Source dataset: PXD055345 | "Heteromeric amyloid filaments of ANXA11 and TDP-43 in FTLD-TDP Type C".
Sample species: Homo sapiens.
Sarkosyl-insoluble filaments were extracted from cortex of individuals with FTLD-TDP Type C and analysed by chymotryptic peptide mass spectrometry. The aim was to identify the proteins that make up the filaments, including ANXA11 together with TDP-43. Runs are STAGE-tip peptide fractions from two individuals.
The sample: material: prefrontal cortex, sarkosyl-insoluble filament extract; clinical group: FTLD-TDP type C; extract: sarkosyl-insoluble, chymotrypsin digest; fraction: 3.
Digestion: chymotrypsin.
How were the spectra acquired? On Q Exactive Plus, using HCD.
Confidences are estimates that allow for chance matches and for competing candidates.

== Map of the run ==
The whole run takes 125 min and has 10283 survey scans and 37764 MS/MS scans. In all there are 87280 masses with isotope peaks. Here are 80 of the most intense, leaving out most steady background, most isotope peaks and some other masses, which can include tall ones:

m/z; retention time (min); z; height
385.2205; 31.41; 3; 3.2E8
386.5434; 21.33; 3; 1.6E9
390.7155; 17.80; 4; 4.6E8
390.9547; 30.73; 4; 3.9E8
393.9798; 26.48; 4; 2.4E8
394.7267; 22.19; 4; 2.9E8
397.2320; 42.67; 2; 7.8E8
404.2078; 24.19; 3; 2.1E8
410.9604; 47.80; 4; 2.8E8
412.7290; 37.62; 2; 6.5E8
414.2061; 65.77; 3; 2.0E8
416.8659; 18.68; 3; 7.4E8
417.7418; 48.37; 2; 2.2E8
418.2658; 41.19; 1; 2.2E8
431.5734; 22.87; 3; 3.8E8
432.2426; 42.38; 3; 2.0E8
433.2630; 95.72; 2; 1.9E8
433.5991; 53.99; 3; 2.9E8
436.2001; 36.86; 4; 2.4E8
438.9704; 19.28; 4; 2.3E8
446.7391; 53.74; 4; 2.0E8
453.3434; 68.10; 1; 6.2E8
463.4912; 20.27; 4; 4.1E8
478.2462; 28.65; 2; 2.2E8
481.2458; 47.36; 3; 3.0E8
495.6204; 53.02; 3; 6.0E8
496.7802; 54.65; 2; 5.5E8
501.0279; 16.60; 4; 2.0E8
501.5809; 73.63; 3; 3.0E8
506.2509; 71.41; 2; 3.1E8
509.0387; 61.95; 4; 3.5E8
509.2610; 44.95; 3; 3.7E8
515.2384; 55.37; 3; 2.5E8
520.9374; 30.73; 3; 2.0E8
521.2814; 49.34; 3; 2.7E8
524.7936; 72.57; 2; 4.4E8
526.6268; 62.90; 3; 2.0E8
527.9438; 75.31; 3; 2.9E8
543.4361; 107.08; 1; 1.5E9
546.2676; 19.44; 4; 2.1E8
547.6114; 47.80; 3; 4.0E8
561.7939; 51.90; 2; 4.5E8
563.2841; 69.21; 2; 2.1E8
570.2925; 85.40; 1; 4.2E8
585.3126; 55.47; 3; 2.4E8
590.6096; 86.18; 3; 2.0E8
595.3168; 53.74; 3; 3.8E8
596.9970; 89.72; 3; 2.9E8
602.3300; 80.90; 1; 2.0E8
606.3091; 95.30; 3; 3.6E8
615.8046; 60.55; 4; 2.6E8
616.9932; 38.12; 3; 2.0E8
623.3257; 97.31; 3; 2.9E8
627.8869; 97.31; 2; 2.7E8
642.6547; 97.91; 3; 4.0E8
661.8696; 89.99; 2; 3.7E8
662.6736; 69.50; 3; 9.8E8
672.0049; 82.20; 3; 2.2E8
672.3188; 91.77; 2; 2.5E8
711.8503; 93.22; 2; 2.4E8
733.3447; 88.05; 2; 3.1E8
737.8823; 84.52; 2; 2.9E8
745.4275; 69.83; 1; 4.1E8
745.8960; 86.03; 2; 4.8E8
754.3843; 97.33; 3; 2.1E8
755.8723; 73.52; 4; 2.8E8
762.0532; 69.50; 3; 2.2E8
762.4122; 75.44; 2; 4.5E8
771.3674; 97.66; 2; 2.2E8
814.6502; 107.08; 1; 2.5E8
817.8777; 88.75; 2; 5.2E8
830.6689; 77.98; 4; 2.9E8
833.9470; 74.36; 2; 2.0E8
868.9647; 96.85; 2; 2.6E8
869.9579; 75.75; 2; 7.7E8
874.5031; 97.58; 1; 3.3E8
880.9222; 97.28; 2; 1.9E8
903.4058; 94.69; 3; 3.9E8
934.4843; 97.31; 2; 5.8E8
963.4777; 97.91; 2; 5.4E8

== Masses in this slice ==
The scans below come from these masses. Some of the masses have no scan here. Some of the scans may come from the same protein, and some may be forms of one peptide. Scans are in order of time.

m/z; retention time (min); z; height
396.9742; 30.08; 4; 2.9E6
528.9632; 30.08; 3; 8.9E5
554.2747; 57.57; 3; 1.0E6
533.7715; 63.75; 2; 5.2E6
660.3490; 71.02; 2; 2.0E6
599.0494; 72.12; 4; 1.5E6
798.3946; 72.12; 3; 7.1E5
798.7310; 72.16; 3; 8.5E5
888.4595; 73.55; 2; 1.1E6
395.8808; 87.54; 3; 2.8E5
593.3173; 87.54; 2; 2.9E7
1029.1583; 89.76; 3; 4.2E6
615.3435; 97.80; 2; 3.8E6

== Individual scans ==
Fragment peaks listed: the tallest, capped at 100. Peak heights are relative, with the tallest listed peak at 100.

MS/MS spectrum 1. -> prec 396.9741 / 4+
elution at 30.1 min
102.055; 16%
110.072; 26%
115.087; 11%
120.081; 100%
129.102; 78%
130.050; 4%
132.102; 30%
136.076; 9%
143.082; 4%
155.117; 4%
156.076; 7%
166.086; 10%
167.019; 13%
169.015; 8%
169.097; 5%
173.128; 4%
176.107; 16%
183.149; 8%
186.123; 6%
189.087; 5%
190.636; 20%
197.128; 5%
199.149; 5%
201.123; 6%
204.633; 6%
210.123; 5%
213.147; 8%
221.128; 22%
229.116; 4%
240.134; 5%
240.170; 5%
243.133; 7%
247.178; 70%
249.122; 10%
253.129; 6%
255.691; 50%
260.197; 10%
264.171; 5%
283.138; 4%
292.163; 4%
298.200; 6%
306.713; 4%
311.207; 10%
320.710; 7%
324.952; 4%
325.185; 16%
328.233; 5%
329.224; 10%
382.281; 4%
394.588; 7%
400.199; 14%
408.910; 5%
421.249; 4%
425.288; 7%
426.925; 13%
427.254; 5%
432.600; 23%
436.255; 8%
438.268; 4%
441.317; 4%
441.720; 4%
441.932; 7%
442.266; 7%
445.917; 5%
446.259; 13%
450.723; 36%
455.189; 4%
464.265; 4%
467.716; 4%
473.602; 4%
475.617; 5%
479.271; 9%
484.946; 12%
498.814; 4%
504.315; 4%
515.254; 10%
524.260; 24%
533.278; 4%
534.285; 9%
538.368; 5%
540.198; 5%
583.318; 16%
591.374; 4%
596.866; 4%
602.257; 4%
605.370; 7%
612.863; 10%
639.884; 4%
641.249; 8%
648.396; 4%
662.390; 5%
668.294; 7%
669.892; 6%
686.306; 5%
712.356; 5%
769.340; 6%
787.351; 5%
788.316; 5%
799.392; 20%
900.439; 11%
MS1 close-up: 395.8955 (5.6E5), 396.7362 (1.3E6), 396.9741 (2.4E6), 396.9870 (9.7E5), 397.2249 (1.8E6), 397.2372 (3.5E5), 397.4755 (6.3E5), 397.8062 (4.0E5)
Putative peptide: KKAPIFTSEHGEKL - very strong, 99%
Identified fragments: 132.102 is y1 | 260.197 is y2 | 446.259 is y4 | 583.318 is y5 | 292.163 is y5²⁺ | 712.356 is y6 | 799.392 is y7 | 400.199 is y7²⁺ | 900.439 is y8 | 450.723 is y8²⁺ | 524.260 is y9²⁺ | 129.102 is b2²⁺ | 328.233 is b3 | 425.288 is b4 | 213.147 is b4²⁺ | 538.368 is b5 | 441.720 is y8-H2O²⁺ | 515.254 is y9-H2O²⁺ | 240.170 is b2-NH3 | 311.207 is b3-NH3 | 204.633 is b4-NH3²⁺ | 169.097 is int. AP | 189.087 is int. TS | 221.128 is int. FT-CO | 249.122 is int. FT | 455.189 is int. TSEH | 102.055 is imm(E) | 110.072 is imm(H) | 120.081 is imm(F)

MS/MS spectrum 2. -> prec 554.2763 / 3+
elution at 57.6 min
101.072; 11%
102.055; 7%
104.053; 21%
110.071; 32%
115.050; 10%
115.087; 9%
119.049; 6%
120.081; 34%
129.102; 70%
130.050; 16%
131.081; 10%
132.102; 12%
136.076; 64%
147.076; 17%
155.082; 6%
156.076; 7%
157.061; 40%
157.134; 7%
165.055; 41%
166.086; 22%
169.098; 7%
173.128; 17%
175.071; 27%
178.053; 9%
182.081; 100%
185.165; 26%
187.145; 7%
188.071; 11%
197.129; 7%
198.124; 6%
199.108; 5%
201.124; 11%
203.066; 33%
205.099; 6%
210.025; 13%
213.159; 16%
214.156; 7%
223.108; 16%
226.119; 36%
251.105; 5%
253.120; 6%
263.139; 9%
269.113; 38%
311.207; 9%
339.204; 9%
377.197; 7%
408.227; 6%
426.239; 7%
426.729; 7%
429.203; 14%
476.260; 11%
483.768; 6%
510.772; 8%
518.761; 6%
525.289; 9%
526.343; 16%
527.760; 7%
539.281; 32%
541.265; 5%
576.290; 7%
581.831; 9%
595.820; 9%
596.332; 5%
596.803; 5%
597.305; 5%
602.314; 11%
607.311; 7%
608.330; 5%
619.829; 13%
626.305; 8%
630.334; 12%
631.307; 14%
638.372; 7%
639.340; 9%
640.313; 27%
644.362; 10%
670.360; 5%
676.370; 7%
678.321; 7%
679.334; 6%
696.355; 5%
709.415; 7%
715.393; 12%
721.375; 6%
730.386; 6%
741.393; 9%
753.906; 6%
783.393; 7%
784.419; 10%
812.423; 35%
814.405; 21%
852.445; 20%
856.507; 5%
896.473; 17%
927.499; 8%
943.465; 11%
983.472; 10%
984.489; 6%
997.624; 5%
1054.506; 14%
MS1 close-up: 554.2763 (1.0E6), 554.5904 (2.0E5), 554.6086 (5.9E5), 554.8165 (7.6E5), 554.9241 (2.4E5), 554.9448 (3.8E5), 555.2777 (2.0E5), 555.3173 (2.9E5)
Putative peptide: SDGPALHPAHAPQISY - very strong, 98%
Identified fragments: 182.081 is y1 | 269.113 is y2 | 607.311 is y5 | 203.066 is b2 | 541.265 is b6 | 678.321 is b7 | 983.472 is b10 | 1054.506 is b11 | 527.760 is b11²⁺ | 640.313 is b13²⁺ | 251.105 is y2-H2O | 631.307 is b13-H2O²⁺ | 175.071 is a2 | 226.119 is int. GPA | 339.204 is int. PQI | 426.239 is int. PQIS | 101.072 is imm(Q) | 110.071 is imm(H) | 136.076 is imm(Y)

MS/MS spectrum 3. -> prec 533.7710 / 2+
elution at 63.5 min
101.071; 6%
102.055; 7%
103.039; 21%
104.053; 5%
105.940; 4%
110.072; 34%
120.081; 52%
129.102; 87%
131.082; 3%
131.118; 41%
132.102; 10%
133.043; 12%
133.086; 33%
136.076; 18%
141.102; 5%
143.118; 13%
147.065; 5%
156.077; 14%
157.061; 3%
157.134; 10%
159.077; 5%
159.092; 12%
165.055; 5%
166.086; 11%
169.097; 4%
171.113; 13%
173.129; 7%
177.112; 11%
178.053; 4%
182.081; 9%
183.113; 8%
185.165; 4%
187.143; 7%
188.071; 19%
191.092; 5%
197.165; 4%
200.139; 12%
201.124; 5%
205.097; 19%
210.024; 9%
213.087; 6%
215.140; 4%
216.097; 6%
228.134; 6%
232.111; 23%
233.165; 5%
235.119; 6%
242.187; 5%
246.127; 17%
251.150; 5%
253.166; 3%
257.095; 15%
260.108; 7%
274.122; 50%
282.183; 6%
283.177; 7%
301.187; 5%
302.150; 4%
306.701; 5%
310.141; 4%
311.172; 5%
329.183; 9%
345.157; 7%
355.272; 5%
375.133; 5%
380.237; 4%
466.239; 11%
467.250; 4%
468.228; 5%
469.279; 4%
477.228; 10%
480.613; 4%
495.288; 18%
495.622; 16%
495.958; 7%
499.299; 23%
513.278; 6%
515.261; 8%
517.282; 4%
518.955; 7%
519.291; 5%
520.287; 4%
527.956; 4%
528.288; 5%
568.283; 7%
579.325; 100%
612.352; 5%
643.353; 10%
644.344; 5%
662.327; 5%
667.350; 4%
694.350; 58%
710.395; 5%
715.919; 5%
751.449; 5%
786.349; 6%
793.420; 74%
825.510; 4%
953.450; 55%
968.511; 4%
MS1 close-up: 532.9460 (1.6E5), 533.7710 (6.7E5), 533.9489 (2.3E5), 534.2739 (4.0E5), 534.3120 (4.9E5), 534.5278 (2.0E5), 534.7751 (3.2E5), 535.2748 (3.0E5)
Putative peptide: IC[+57.0215]VDIRQY - very strong, 99%
Identified fragments: 182.081 is y1 | 310.141 is y2 | 466.239 is y3 | 579.325 is y4 | 694.350 is y5 | 793.420 is y6 | 953.450 is y7 | 477.228 is y7²⁺ | 274.122 is b2 | 468.228 is y7-H2O²⁺ | 246.127 is a2 | 375.133 is int. C[+57.0215]VD | 513.278 is int. DIRQ | 101.071 is imm(Q) | 133.043 is imm(C(cam)) | 136.076 is imm(Y)

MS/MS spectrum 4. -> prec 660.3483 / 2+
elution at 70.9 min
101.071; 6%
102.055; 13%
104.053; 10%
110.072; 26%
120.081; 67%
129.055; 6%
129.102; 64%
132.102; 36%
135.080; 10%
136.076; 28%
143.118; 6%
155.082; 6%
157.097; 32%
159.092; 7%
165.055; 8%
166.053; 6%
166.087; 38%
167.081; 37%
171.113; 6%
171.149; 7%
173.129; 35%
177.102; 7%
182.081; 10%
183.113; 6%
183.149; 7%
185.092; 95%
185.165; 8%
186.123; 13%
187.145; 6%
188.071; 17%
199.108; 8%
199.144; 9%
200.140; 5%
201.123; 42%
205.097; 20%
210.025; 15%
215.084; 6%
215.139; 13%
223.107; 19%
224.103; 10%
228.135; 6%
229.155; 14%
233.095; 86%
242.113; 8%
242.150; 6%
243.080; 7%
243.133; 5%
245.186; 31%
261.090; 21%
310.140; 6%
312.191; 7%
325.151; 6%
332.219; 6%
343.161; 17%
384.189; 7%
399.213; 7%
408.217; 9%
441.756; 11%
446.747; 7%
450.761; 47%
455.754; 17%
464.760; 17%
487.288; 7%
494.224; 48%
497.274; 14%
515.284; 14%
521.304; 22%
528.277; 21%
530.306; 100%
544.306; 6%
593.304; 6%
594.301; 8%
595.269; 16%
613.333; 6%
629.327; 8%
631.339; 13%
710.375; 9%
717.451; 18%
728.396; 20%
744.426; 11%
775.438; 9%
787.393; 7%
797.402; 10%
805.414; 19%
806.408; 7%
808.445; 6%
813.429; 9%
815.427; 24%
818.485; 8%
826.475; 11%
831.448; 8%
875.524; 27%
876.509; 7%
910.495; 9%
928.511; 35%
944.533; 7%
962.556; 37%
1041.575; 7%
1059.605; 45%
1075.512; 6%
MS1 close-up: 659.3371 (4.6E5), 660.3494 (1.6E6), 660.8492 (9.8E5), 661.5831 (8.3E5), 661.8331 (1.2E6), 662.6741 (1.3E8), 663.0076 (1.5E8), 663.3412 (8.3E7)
Putative peptide: EMPSGTGKTVSLL - very strong, 99%
Identified fragments: 132.102 is y1 | 245.186 is y2 | 332.219 is y3 | 717.451 is y7 | 875.524 is y9 | 962.556 is y10 | 1059.605 is y11 | 530.306 is y11²⁺ | 261.090 is b2 | 1075.512 is b11 | 521.304 is y11-H2O²⁺ | 243.080 is b2-H2O | 102.055 is a1 | 233.095 is a2 | 224.103 is int. PSG-H2O | 242.113 is int. PSG | 343.161 is int. PSGT | 528.277 is int. PSGTGK | 104.053 is imm(M)

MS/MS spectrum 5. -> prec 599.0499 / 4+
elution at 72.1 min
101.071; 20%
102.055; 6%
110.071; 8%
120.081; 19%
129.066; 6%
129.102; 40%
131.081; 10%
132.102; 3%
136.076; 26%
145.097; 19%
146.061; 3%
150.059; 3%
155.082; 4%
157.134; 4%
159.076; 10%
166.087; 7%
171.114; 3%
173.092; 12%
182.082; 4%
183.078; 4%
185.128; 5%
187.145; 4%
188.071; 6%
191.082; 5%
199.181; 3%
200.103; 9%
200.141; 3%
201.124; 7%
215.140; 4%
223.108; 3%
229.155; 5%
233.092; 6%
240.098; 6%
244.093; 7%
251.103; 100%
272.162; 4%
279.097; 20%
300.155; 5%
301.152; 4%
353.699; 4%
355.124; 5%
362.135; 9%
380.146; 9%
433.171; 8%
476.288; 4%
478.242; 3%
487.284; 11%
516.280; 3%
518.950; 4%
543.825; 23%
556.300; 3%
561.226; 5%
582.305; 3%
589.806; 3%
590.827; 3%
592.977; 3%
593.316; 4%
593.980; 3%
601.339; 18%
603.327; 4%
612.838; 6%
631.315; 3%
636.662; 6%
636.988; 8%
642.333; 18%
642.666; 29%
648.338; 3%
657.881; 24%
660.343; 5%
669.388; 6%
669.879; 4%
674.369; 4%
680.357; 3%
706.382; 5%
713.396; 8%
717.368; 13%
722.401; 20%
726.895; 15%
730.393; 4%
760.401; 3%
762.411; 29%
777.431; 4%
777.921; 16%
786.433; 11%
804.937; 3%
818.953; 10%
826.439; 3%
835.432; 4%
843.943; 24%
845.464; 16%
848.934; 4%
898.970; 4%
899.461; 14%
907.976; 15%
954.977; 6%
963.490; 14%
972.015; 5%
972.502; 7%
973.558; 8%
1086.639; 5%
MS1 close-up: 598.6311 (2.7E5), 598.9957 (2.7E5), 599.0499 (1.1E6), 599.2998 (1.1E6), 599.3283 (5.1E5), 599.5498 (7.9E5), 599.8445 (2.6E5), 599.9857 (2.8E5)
Putative peptide: DYTAQQDQELDIKKNERLW - very strong, 99%
Identified fragments: 603.327 is y4 | 717.368 is y5 | 845.464 is y6 | 973.558 is y7 | 487.284 is y7²⁺ | 1086.639 is y8 | 543.825 is y8²⁺ | 601.339 is y9²⁺ | 657.881 is y10²⁺ | 722.401 is y11²⁺ | 786.433 is y12²⁺ | 843.943 is y13²⁺ | 907.976 is y14²⁺ | 648.338 is y15³⁺ | 279.097 is b2 | 380.146 is b3 | 713.396 is y11-H2O²⁺ | 777.431 is y12-H2O²⁺ | 777.921 is y12-NH3²⁺ | 835.432 is y13-NH3²⁺ | 898.970 is y14-H2O²⁺ | 899.461 is y14-NH3²⁺ | 963.490 is y15-NH3²⁺ | 362.135 is b3-H2O | 433.171 is b4-H2O | 561.226 is b5-H2O | 251.103 is a2 | 145.097 is int. TA-CO | 155.082 is int. TA-H2O | 173.092 is int. TA | 200.103 is int. AQ | 244.093 is int. QD | 301.152 is int. TAQ | 101.071 is imm(Q) | 102.055 is imm(E) | 136.076 is imm(Y)

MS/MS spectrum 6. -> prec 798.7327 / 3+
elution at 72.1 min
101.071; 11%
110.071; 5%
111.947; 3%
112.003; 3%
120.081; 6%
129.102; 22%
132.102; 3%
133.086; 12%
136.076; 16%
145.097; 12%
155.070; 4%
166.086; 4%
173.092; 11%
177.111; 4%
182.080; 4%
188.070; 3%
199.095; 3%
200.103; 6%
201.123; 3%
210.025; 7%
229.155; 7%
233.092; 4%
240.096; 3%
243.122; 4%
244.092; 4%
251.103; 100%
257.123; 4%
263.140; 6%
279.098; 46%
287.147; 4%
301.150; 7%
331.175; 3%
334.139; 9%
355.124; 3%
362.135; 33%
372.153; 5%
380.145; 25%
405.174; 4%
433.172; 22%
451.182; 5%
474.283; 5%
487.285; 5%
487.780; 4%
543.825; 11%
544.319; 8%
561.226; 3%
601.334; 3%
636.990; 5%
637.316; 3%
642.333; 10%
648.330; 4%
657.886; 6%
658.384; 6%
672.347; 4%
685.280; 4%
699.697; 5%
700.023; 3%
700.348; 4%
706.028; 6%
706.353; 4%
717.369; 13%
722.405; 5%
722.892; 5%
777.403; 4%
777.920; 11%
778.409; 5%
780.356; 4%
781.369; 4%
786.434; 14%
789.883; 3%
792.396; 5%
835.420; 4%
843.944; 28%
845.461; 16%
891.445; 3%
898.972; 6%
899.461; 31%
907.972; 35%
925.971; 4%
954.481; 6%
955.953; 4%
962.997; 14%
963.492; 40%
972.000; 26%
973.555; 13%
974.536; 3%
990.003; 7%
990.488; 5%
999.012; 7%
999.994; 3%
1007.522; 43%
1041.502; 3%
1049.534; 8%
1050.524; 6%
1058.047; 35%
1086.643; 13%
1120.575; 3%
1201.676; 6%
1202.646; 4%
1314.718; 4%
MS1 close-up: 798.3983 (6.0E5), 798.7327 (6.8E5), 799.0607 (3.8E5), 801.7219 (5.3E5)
Putative peptide: DYTAQQDQELDIKKNERLW at M+1 - very strong, 99%
Identified fragments: 474.283 is y3 | 717.369 is y5 | 845.461 is y6 | 973.555 is y7 | 487.285 is y7²⁺ | 1086.643 is y8 | 543.825 is y8²⁺ | 1201.676 is y9 | 601.334 is y9²⁺ | 657.886 is y10²⁺ | 722.405 is y11²⁺ | 786.434 is y12²⁺ | 843.944 is y13²⁺ | 907.972 is y14²⁺ | 972.000 is y15²⁺ | 1007.522 is y16²⁺ | 1058.047 is y17²⁺ | 279.098 is b2 | 380.145 is b3 | 451.182 is b4 | 700.348 is y5-NH3 | 777.920 is y12-NH3²⁺ | 835.420 is y13-NH3²⁺ | 898.972 is y14-H2O²⁺ | 899.461 is y14-NH3²⁺ | 962.997 is y15-H2O²⁺ | 963.492 is y15-NH3²⁺ | 999.012 is y16-NH3²⁺ | 1049.534 is y17-NH3²⁺ | 362.135 is b3-H2O | 433.172 is b4-H2O | 561.226 is b5-H2O | 251.103 is a2 | 792.396 is p-H2O³⁺ | 145.097 is int. TA-CO | 173.092 is int. TA | 200.103 is int. AQ | 244.092 is int. QD | 257.123 is int. QQ | 301.150 is int. TAQ | 372.153 is int. QQD | 101.071 is imm(Q) | 136.076 is imm(Y) | 658.384 is y10²⁺ 13C

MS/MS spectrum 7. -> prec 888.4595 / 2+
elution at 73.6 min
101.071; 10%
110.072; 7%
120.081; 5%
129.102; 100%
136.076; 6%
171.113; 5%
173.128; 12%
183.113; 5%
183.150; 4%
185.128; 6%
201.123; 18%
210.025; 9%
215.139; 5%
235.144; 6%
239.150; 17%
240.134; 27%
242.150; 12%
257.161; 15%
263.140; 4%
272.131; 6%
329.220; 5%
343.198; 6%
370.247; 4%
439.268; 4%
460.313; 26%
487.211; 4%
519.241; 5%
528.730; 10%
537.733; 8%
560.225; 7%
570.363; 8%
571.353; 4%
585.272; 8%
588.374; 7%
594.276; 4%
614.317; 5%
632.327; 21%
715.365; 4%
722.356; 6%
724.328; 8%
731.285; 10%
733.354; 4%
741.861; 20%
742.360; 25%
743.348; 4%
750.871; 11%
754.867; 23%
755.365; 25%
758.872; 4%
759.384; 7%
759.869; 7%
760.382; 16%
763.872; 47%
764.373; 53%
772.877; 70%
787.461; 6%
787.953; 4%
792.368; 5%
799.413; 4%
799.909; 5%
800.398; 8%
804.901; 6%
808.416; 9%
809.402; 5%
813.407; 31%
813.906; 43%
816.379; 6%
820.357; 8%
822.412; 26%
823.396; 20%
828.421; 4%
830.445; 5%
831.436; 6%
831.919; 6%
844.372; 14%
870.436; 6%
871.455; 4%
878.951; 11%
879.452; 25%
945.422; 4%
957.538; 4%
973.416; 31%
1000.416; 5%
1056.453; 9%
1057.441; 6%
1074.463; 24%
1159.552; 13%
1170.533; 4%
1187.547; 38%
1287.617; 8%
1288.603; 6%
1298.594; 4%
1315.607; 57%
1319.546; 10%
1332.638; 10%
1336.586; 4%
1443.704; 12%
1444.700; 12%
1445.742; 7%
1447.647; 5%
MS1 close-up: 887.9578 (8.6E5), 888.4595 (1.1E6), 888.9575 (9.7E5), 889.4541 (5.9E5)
Putative peptide: DRC[+57.0215]QGNLETLQKTVL at M+1 - very strong, 99%
Identified fragments: 460.313 is y4 | 588.374 is y5 | 830.445 is y14²⁺ | 560.225 is b4 | 731.285 is b6 | 844.372 is b7 | 973.416 is b8 | 487.211 is b8²⁺ | 1074.463 is b9 | 537.733 is b9²⁺ | 1187.547 is b10 | 594.276 is b10²⁺ | 1315.607 is b11 | 1443.704 is b12 | 722.356 is b12²⁺ | 772.877 is b13²⁺ | 822.412 is b14²⁺ | 570.363 is y5-H2O | 1056.453 is b9-H2O | 1057.441 is b9-NH3 | 528.730 is b9-H2O²⁺ | 585.272 is b10-H2O²⁺ | 763.872 is b13-H2O²⁺ | 813.407 is b14-H2O²⁺ | 813.906 is b14-NH3²⁺ | 816.379 is a7 | 945.422 is a8 | 1159.552 is a10 | 1287.617 is a11 | 878.951 is p-H2O²⁺ | 879.452 is p-NH3²⁺ | 173.128 is int. TV-CO | 183.113 is int. TV-H2O | 201.123 is int. TV | 215.139 is int. TL | 242.150 is int. LQ | 257.161 is int. QK | 329.220 is int. KTV | 343.198 is int. TLQ | 370.247 is int. LQK | 101.071 is imm(Q) | 764.373 is b13-H2O²⁺ 13C | 1444.700 is b12 13C

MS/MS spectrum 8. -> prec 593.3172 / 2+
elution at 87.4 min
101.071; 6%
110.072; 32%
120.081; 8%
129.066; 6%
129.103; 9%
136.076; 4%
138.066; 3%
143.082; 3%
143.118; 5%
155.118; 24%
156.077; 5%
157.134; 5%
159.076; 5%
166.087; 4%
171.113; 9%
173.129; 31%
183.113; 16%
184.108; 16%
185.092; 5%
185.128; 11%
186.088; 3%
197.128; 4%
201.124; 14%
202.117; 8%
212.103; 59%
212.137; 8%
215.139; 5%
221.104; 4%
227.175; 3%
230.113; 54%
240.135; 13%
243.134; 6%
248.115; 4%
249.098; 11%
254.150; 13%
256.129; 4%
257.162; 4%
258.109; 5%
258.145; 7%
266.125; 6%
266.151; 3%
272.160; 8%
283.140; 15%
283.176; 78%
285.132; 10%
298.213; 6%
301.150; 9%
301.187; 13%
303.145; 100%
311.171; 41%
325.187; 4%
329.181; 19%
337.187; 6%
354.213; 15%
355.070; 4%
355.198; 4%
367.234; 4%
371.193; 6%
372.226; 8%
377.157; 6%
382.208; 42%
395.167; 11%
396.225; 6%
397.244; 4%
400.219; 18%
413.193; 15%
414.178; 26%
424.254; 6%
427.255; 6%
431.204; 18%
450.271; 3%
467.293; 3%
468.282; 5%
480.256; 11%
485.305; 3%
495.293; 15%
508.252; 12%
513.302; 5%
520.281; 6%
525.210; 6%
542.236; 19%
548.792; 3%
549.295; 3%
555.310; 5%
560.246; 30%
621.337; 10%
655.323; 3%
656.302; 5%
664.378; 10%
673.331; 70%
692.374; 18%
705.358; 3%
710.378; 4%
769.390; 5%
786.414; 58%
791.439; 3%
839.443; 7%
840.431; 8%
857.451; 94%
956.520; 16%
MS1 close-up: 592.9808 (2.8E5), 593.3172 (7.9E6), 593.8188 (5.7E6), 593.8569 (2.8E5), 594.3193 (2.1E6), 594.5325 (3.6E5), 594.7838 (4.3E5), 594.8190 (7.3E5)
Putative peptide: AGTVAILEQHF - very strong, 99%
Identified fragments: 166.087 is y1 | 303.145 is y2 | 431.204 is y3 | 560.246 is y4 | 673.331 is y5 | 786.414 is y6 | 857.451 is y7 | 956.520 is y8 | 129.066 is b2 | 230.113 is b3 | 329.181 is b4 | 400.219 is b5 | 513.302 is b6 | 285.132 is y2-H2O | 413.193 is y3-H2O | 414.178 is y3-NH3 | 542.236 is y4-H2O | 655.323 is y5-H2O | 656.302 is y5-NH3 | 769.390 is y6-NH3 | 839.443 is y7-H2O | 840.431 is y7-NH3 | 520.281 is y9-H2O²⁺ | 548.792 is y10-H2O²⁺ | 212.103 is b3-H2O | 311.171 is b4-H2O | 382.208 is b5-H2O | 495.293 is b6-H2O | 101.071 is a2 | 202.117 is a3 | 301.187 is a4 | 372.226 is a5 | 485.305 is a6 | 143.118 is int. VA-CO | 157.134 is int. AI-CO | 159.076 is int. GT | 171.113 is int. VA | 173.129 is int. TV-CO | 183.113 is int. TV-H2O | 185.128 is int. AI | 201.124 is int. TV | 215.139 is int. LE-CO | 227.175 is int. IL | 240.135 is int. GTV-H2O | 243.134 is int. LE | 254.150 is int. TVA-H2O | 258.109 is int. EQ | 258.145 is int. GTV | 266.125 is int. QH | 272.160 is int. TVA | 298.213 is int. AIL | 371.193 is int. LEQ | 377.157 is int. EQH-H2O | 395.167 is int. EQH | 427.255 is int. AILE | 508.252 is int. LEQH | 110.072 is imm(H) | 120.081 is imm(F) | 549.295 is y10-H2O²⁺ 13C

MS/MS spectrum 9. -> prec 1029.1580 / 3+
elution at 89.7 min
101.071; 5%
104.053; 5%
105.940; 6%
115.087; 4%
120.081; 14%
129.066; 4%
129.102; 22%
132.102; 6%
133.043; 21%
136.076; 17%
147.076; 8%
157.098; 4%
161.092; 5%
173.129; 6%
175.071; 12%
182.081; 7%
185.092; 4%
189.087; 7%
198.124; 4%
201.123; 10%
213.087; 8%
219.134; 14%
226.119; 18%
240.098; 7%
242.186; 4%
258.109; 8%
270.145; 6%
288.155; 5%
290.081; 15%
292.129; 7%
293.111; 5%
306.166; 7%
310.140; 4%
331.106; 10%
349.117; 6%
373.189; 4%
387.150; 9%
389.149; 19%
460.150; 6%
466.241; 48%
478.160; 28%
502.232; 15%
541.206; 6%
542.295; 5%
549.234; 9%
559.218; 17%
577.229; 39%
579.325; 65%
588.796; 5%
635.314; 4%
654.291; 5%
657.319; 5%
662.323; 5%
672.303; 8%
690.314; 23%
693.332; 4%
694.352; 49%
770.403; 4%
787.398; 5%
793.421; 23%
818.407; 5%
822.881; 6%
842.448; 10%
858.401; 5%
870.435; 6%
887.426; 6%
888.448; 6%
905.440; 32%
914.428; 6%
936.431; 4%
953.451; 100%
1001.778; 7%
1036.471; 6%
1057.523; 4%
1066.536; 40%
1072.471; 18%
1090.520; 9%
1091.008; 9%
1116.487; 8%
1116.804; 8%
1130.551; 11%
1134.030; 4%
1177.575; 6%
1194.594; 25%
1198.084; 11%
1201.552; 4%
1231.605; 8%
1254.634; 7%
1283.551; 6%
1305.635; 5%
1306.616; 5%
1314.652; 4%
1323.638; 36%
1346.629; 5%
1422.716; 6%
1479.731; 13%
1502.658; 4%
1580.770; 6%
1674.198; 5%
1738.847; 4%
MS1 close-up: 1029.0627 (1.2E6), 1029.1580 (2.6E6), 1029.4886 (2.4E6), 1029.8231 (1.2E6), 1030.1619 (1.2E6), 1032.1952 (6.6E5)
Putative peptide: STC[+57.0215]EVIKSPQTN[+0.9840]GTTGVEQIC[+57.0215]VDIRQY at M+1 - strong, 90%
Identified fragments: 182.081 is y1 | 310.140 is y2 | 466.241 is y3 | 579.325 is y4 | 694.352 is y5 | 793.421 is y6 | 953.451 is y7 | 1066.536 is y8 | 1194.594 is y9 | 1323.638 is y10 | 662.323 is y10²⁺ | 1422.716 is y11 | 1479.731 is y12 | 1580.770 is y13 | 1738.847 is y15 | 1090.520 is y19²⁺ | 1134.030 is y20²⁺ | 1198.084 is y21²⁺ | 1254.634 is y22²⁺ | 189.087 is b2 | 349.117 is b3 | 478.160 is b4 | 577.229 is b5 | 690.314 is b6 | 818.407 is b7 | 905.440 is b8 | 1130.551 is b10 | 1231.605 is b11 | 1346.629 is b12 | 292.129 is y2-H2O | 293.111 is y2-NH3 | 936.431 is y7-NH3 | 1177.575 is y9-NH3 | 588.796 is y9-H2O²⁺ | 1305.635 is y10-H2O | 1306.616 is y10-NH3 | 331.106 is b3-H2O | 460.150 is b4-H2O | 559.218 is b5-H2O | 672.303 is b6-H2O | 887.426 is b8-H2O | 822.881 is b16-H2O²⁺ | 161.092 is a2 | 549.234 is a5 | 129.102 is int. GV-CO | 157.098 is int. GV | 185.092 is int. SP | 198.124 is int. PQ-CO | 226.119 is int. PQ | 240.098 is int. EQ-H2O | 242.186 is int. IK | 258.109 is int. EQ | 290.081 is int. C[+57.0215]E | 373.189 is int. IC[+57.0215]V | 389.149 is int. C[+57.0215]EV | 502.232 is int. C[+57.0215]EVI | 101.071 is imm(Q) | 133.043 is imm(C(cam)) | 136.076 is imm(Y)

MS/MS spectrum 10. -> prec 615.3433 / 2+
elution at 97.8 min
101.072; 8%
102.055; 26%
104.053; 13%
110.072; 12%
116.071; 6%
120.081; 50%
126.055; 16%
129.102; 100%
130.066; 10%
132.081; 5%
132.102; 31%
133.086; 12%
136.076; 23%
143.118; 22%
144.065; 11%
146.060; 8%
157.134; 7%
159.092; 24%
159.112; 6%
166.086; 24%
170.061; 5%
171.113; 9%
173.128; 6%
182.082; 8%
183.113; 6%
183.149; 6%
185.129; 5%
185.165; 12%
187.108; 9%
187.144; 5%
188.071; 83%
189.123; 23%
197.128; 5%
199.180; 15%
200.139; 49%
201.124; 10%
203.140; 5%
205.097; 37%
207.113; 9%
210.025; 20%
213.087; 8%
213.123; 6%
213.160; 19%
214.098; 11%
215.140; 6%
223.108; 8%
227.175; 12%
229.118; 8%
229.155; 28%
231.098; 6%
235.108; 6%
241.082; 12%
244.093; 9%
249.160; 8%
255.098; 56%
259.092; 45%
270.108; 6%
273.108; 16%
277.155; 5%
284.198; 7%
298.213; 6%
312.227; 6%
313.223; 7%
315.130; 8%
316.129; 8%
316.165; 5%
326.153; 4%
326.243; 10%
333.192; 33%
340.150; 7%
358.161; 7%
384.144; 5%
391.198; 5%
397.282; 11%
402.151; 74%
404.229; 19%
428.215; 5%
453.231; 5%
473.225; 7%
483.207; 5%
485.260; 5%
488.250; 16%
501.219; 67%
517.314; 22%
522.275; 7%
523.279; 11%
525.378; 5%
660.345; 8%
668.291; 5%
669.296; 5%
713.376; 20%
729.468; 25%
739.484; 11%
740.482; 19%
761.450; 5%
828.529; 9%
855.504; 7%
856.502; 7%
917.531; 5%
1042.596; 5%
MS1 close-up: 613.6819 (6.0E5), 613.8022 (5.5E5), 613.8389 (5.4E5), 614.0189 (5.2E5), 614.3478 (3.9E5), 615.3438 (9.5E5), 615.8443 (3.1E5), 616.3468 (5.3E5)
Putative peptide: [+42.0106]-TEEVIVIAKW - very strong, 99%
Identified fragments: 205.097 is y1 | 333.192 is y2 | 404.229 is y3 | 517.314 is y4 | 729.468 is y6 | 828.529 is y7 | 144.065 is b1 | 273.108 is b2 | 402.151 is b3 | 501.219 is b4 | 713.376 is b6 | 316.165 is y2-NH3 | 255.098 is b2-H2O | 384.144 is b3-H2O | 483.207 is b4-H2O | 116.071 is a1 | 473.225 is a4 | 284.198 is int. VIA | 312.227 is int. VIV | 313.223 is int. IAK | 326.243 is int. IVI | 340.150 is int. EEV-H2O | 358.161 is int. EEV | 397.282 is int. IVIA | 102.055 is imm(E) | 159.092 is imm(W)

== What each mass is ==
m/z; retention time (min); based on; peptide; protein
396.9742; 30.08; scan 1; KKAPIFTSEHGEKL; NCK2
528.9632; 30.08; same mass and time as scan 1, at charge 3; KKAPIFTSEHGEKL; NCK2
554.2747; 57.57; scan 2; SDGPALHPAHAPQISY; NCK2
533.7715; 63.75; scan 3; IC[+57.0215]VDIRQY; GPM6B
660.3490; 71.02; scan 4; EMPSGTGKTVSLL; ERCC2
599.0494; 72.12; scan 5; DYTAQQDQELDIKKNERLW; NCK2
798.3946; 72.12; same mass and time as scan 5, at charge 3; DYTAQQDQELDIKKNERLW; NCK2
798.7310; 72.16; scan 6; DYTAQQDQELDIKKNERLW at M+1; NCK2
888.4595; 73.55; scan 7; DRC[+57.0215]QGNLETLQKTVL at M+1; ERCC2
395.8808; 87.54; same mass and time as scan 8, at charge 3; AGTVAILEQHF; GPM6B
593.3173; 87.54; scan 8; AGTVAILEQHF; GPM6B
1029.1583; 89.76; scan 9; STC[+57.0215]EVIKSPQTN[+0.9840]GTTGVEQIC[+57.0215]VDIRQY at M+1; GPM6B
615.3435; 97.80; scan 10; [+42.0106]-TEEVIVIAKW; NCK2

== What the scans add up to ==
- Scans 1, 2, 5, 6 and 10: 4 peptides of Cytoplasmic protein NCK2 (NCK2, O43639). These scans cover residues 2-30, 256-271 and 360-373 of its 380 residues.
- Scans 3, 8 and 9: 3 peptides of Neuronal membrane glycoprotein M6-b (GPM6B, Q13491). These scans cover residues 60-70 and 166-192 of its 265 residues.
- Scans 4 and 7: 2 peptides of General transcription and DNA repair factor IIH helicase subunit XPD (ERCC2, P18074). These scans cover residues 41-53 and 257-271 of its 760 residues.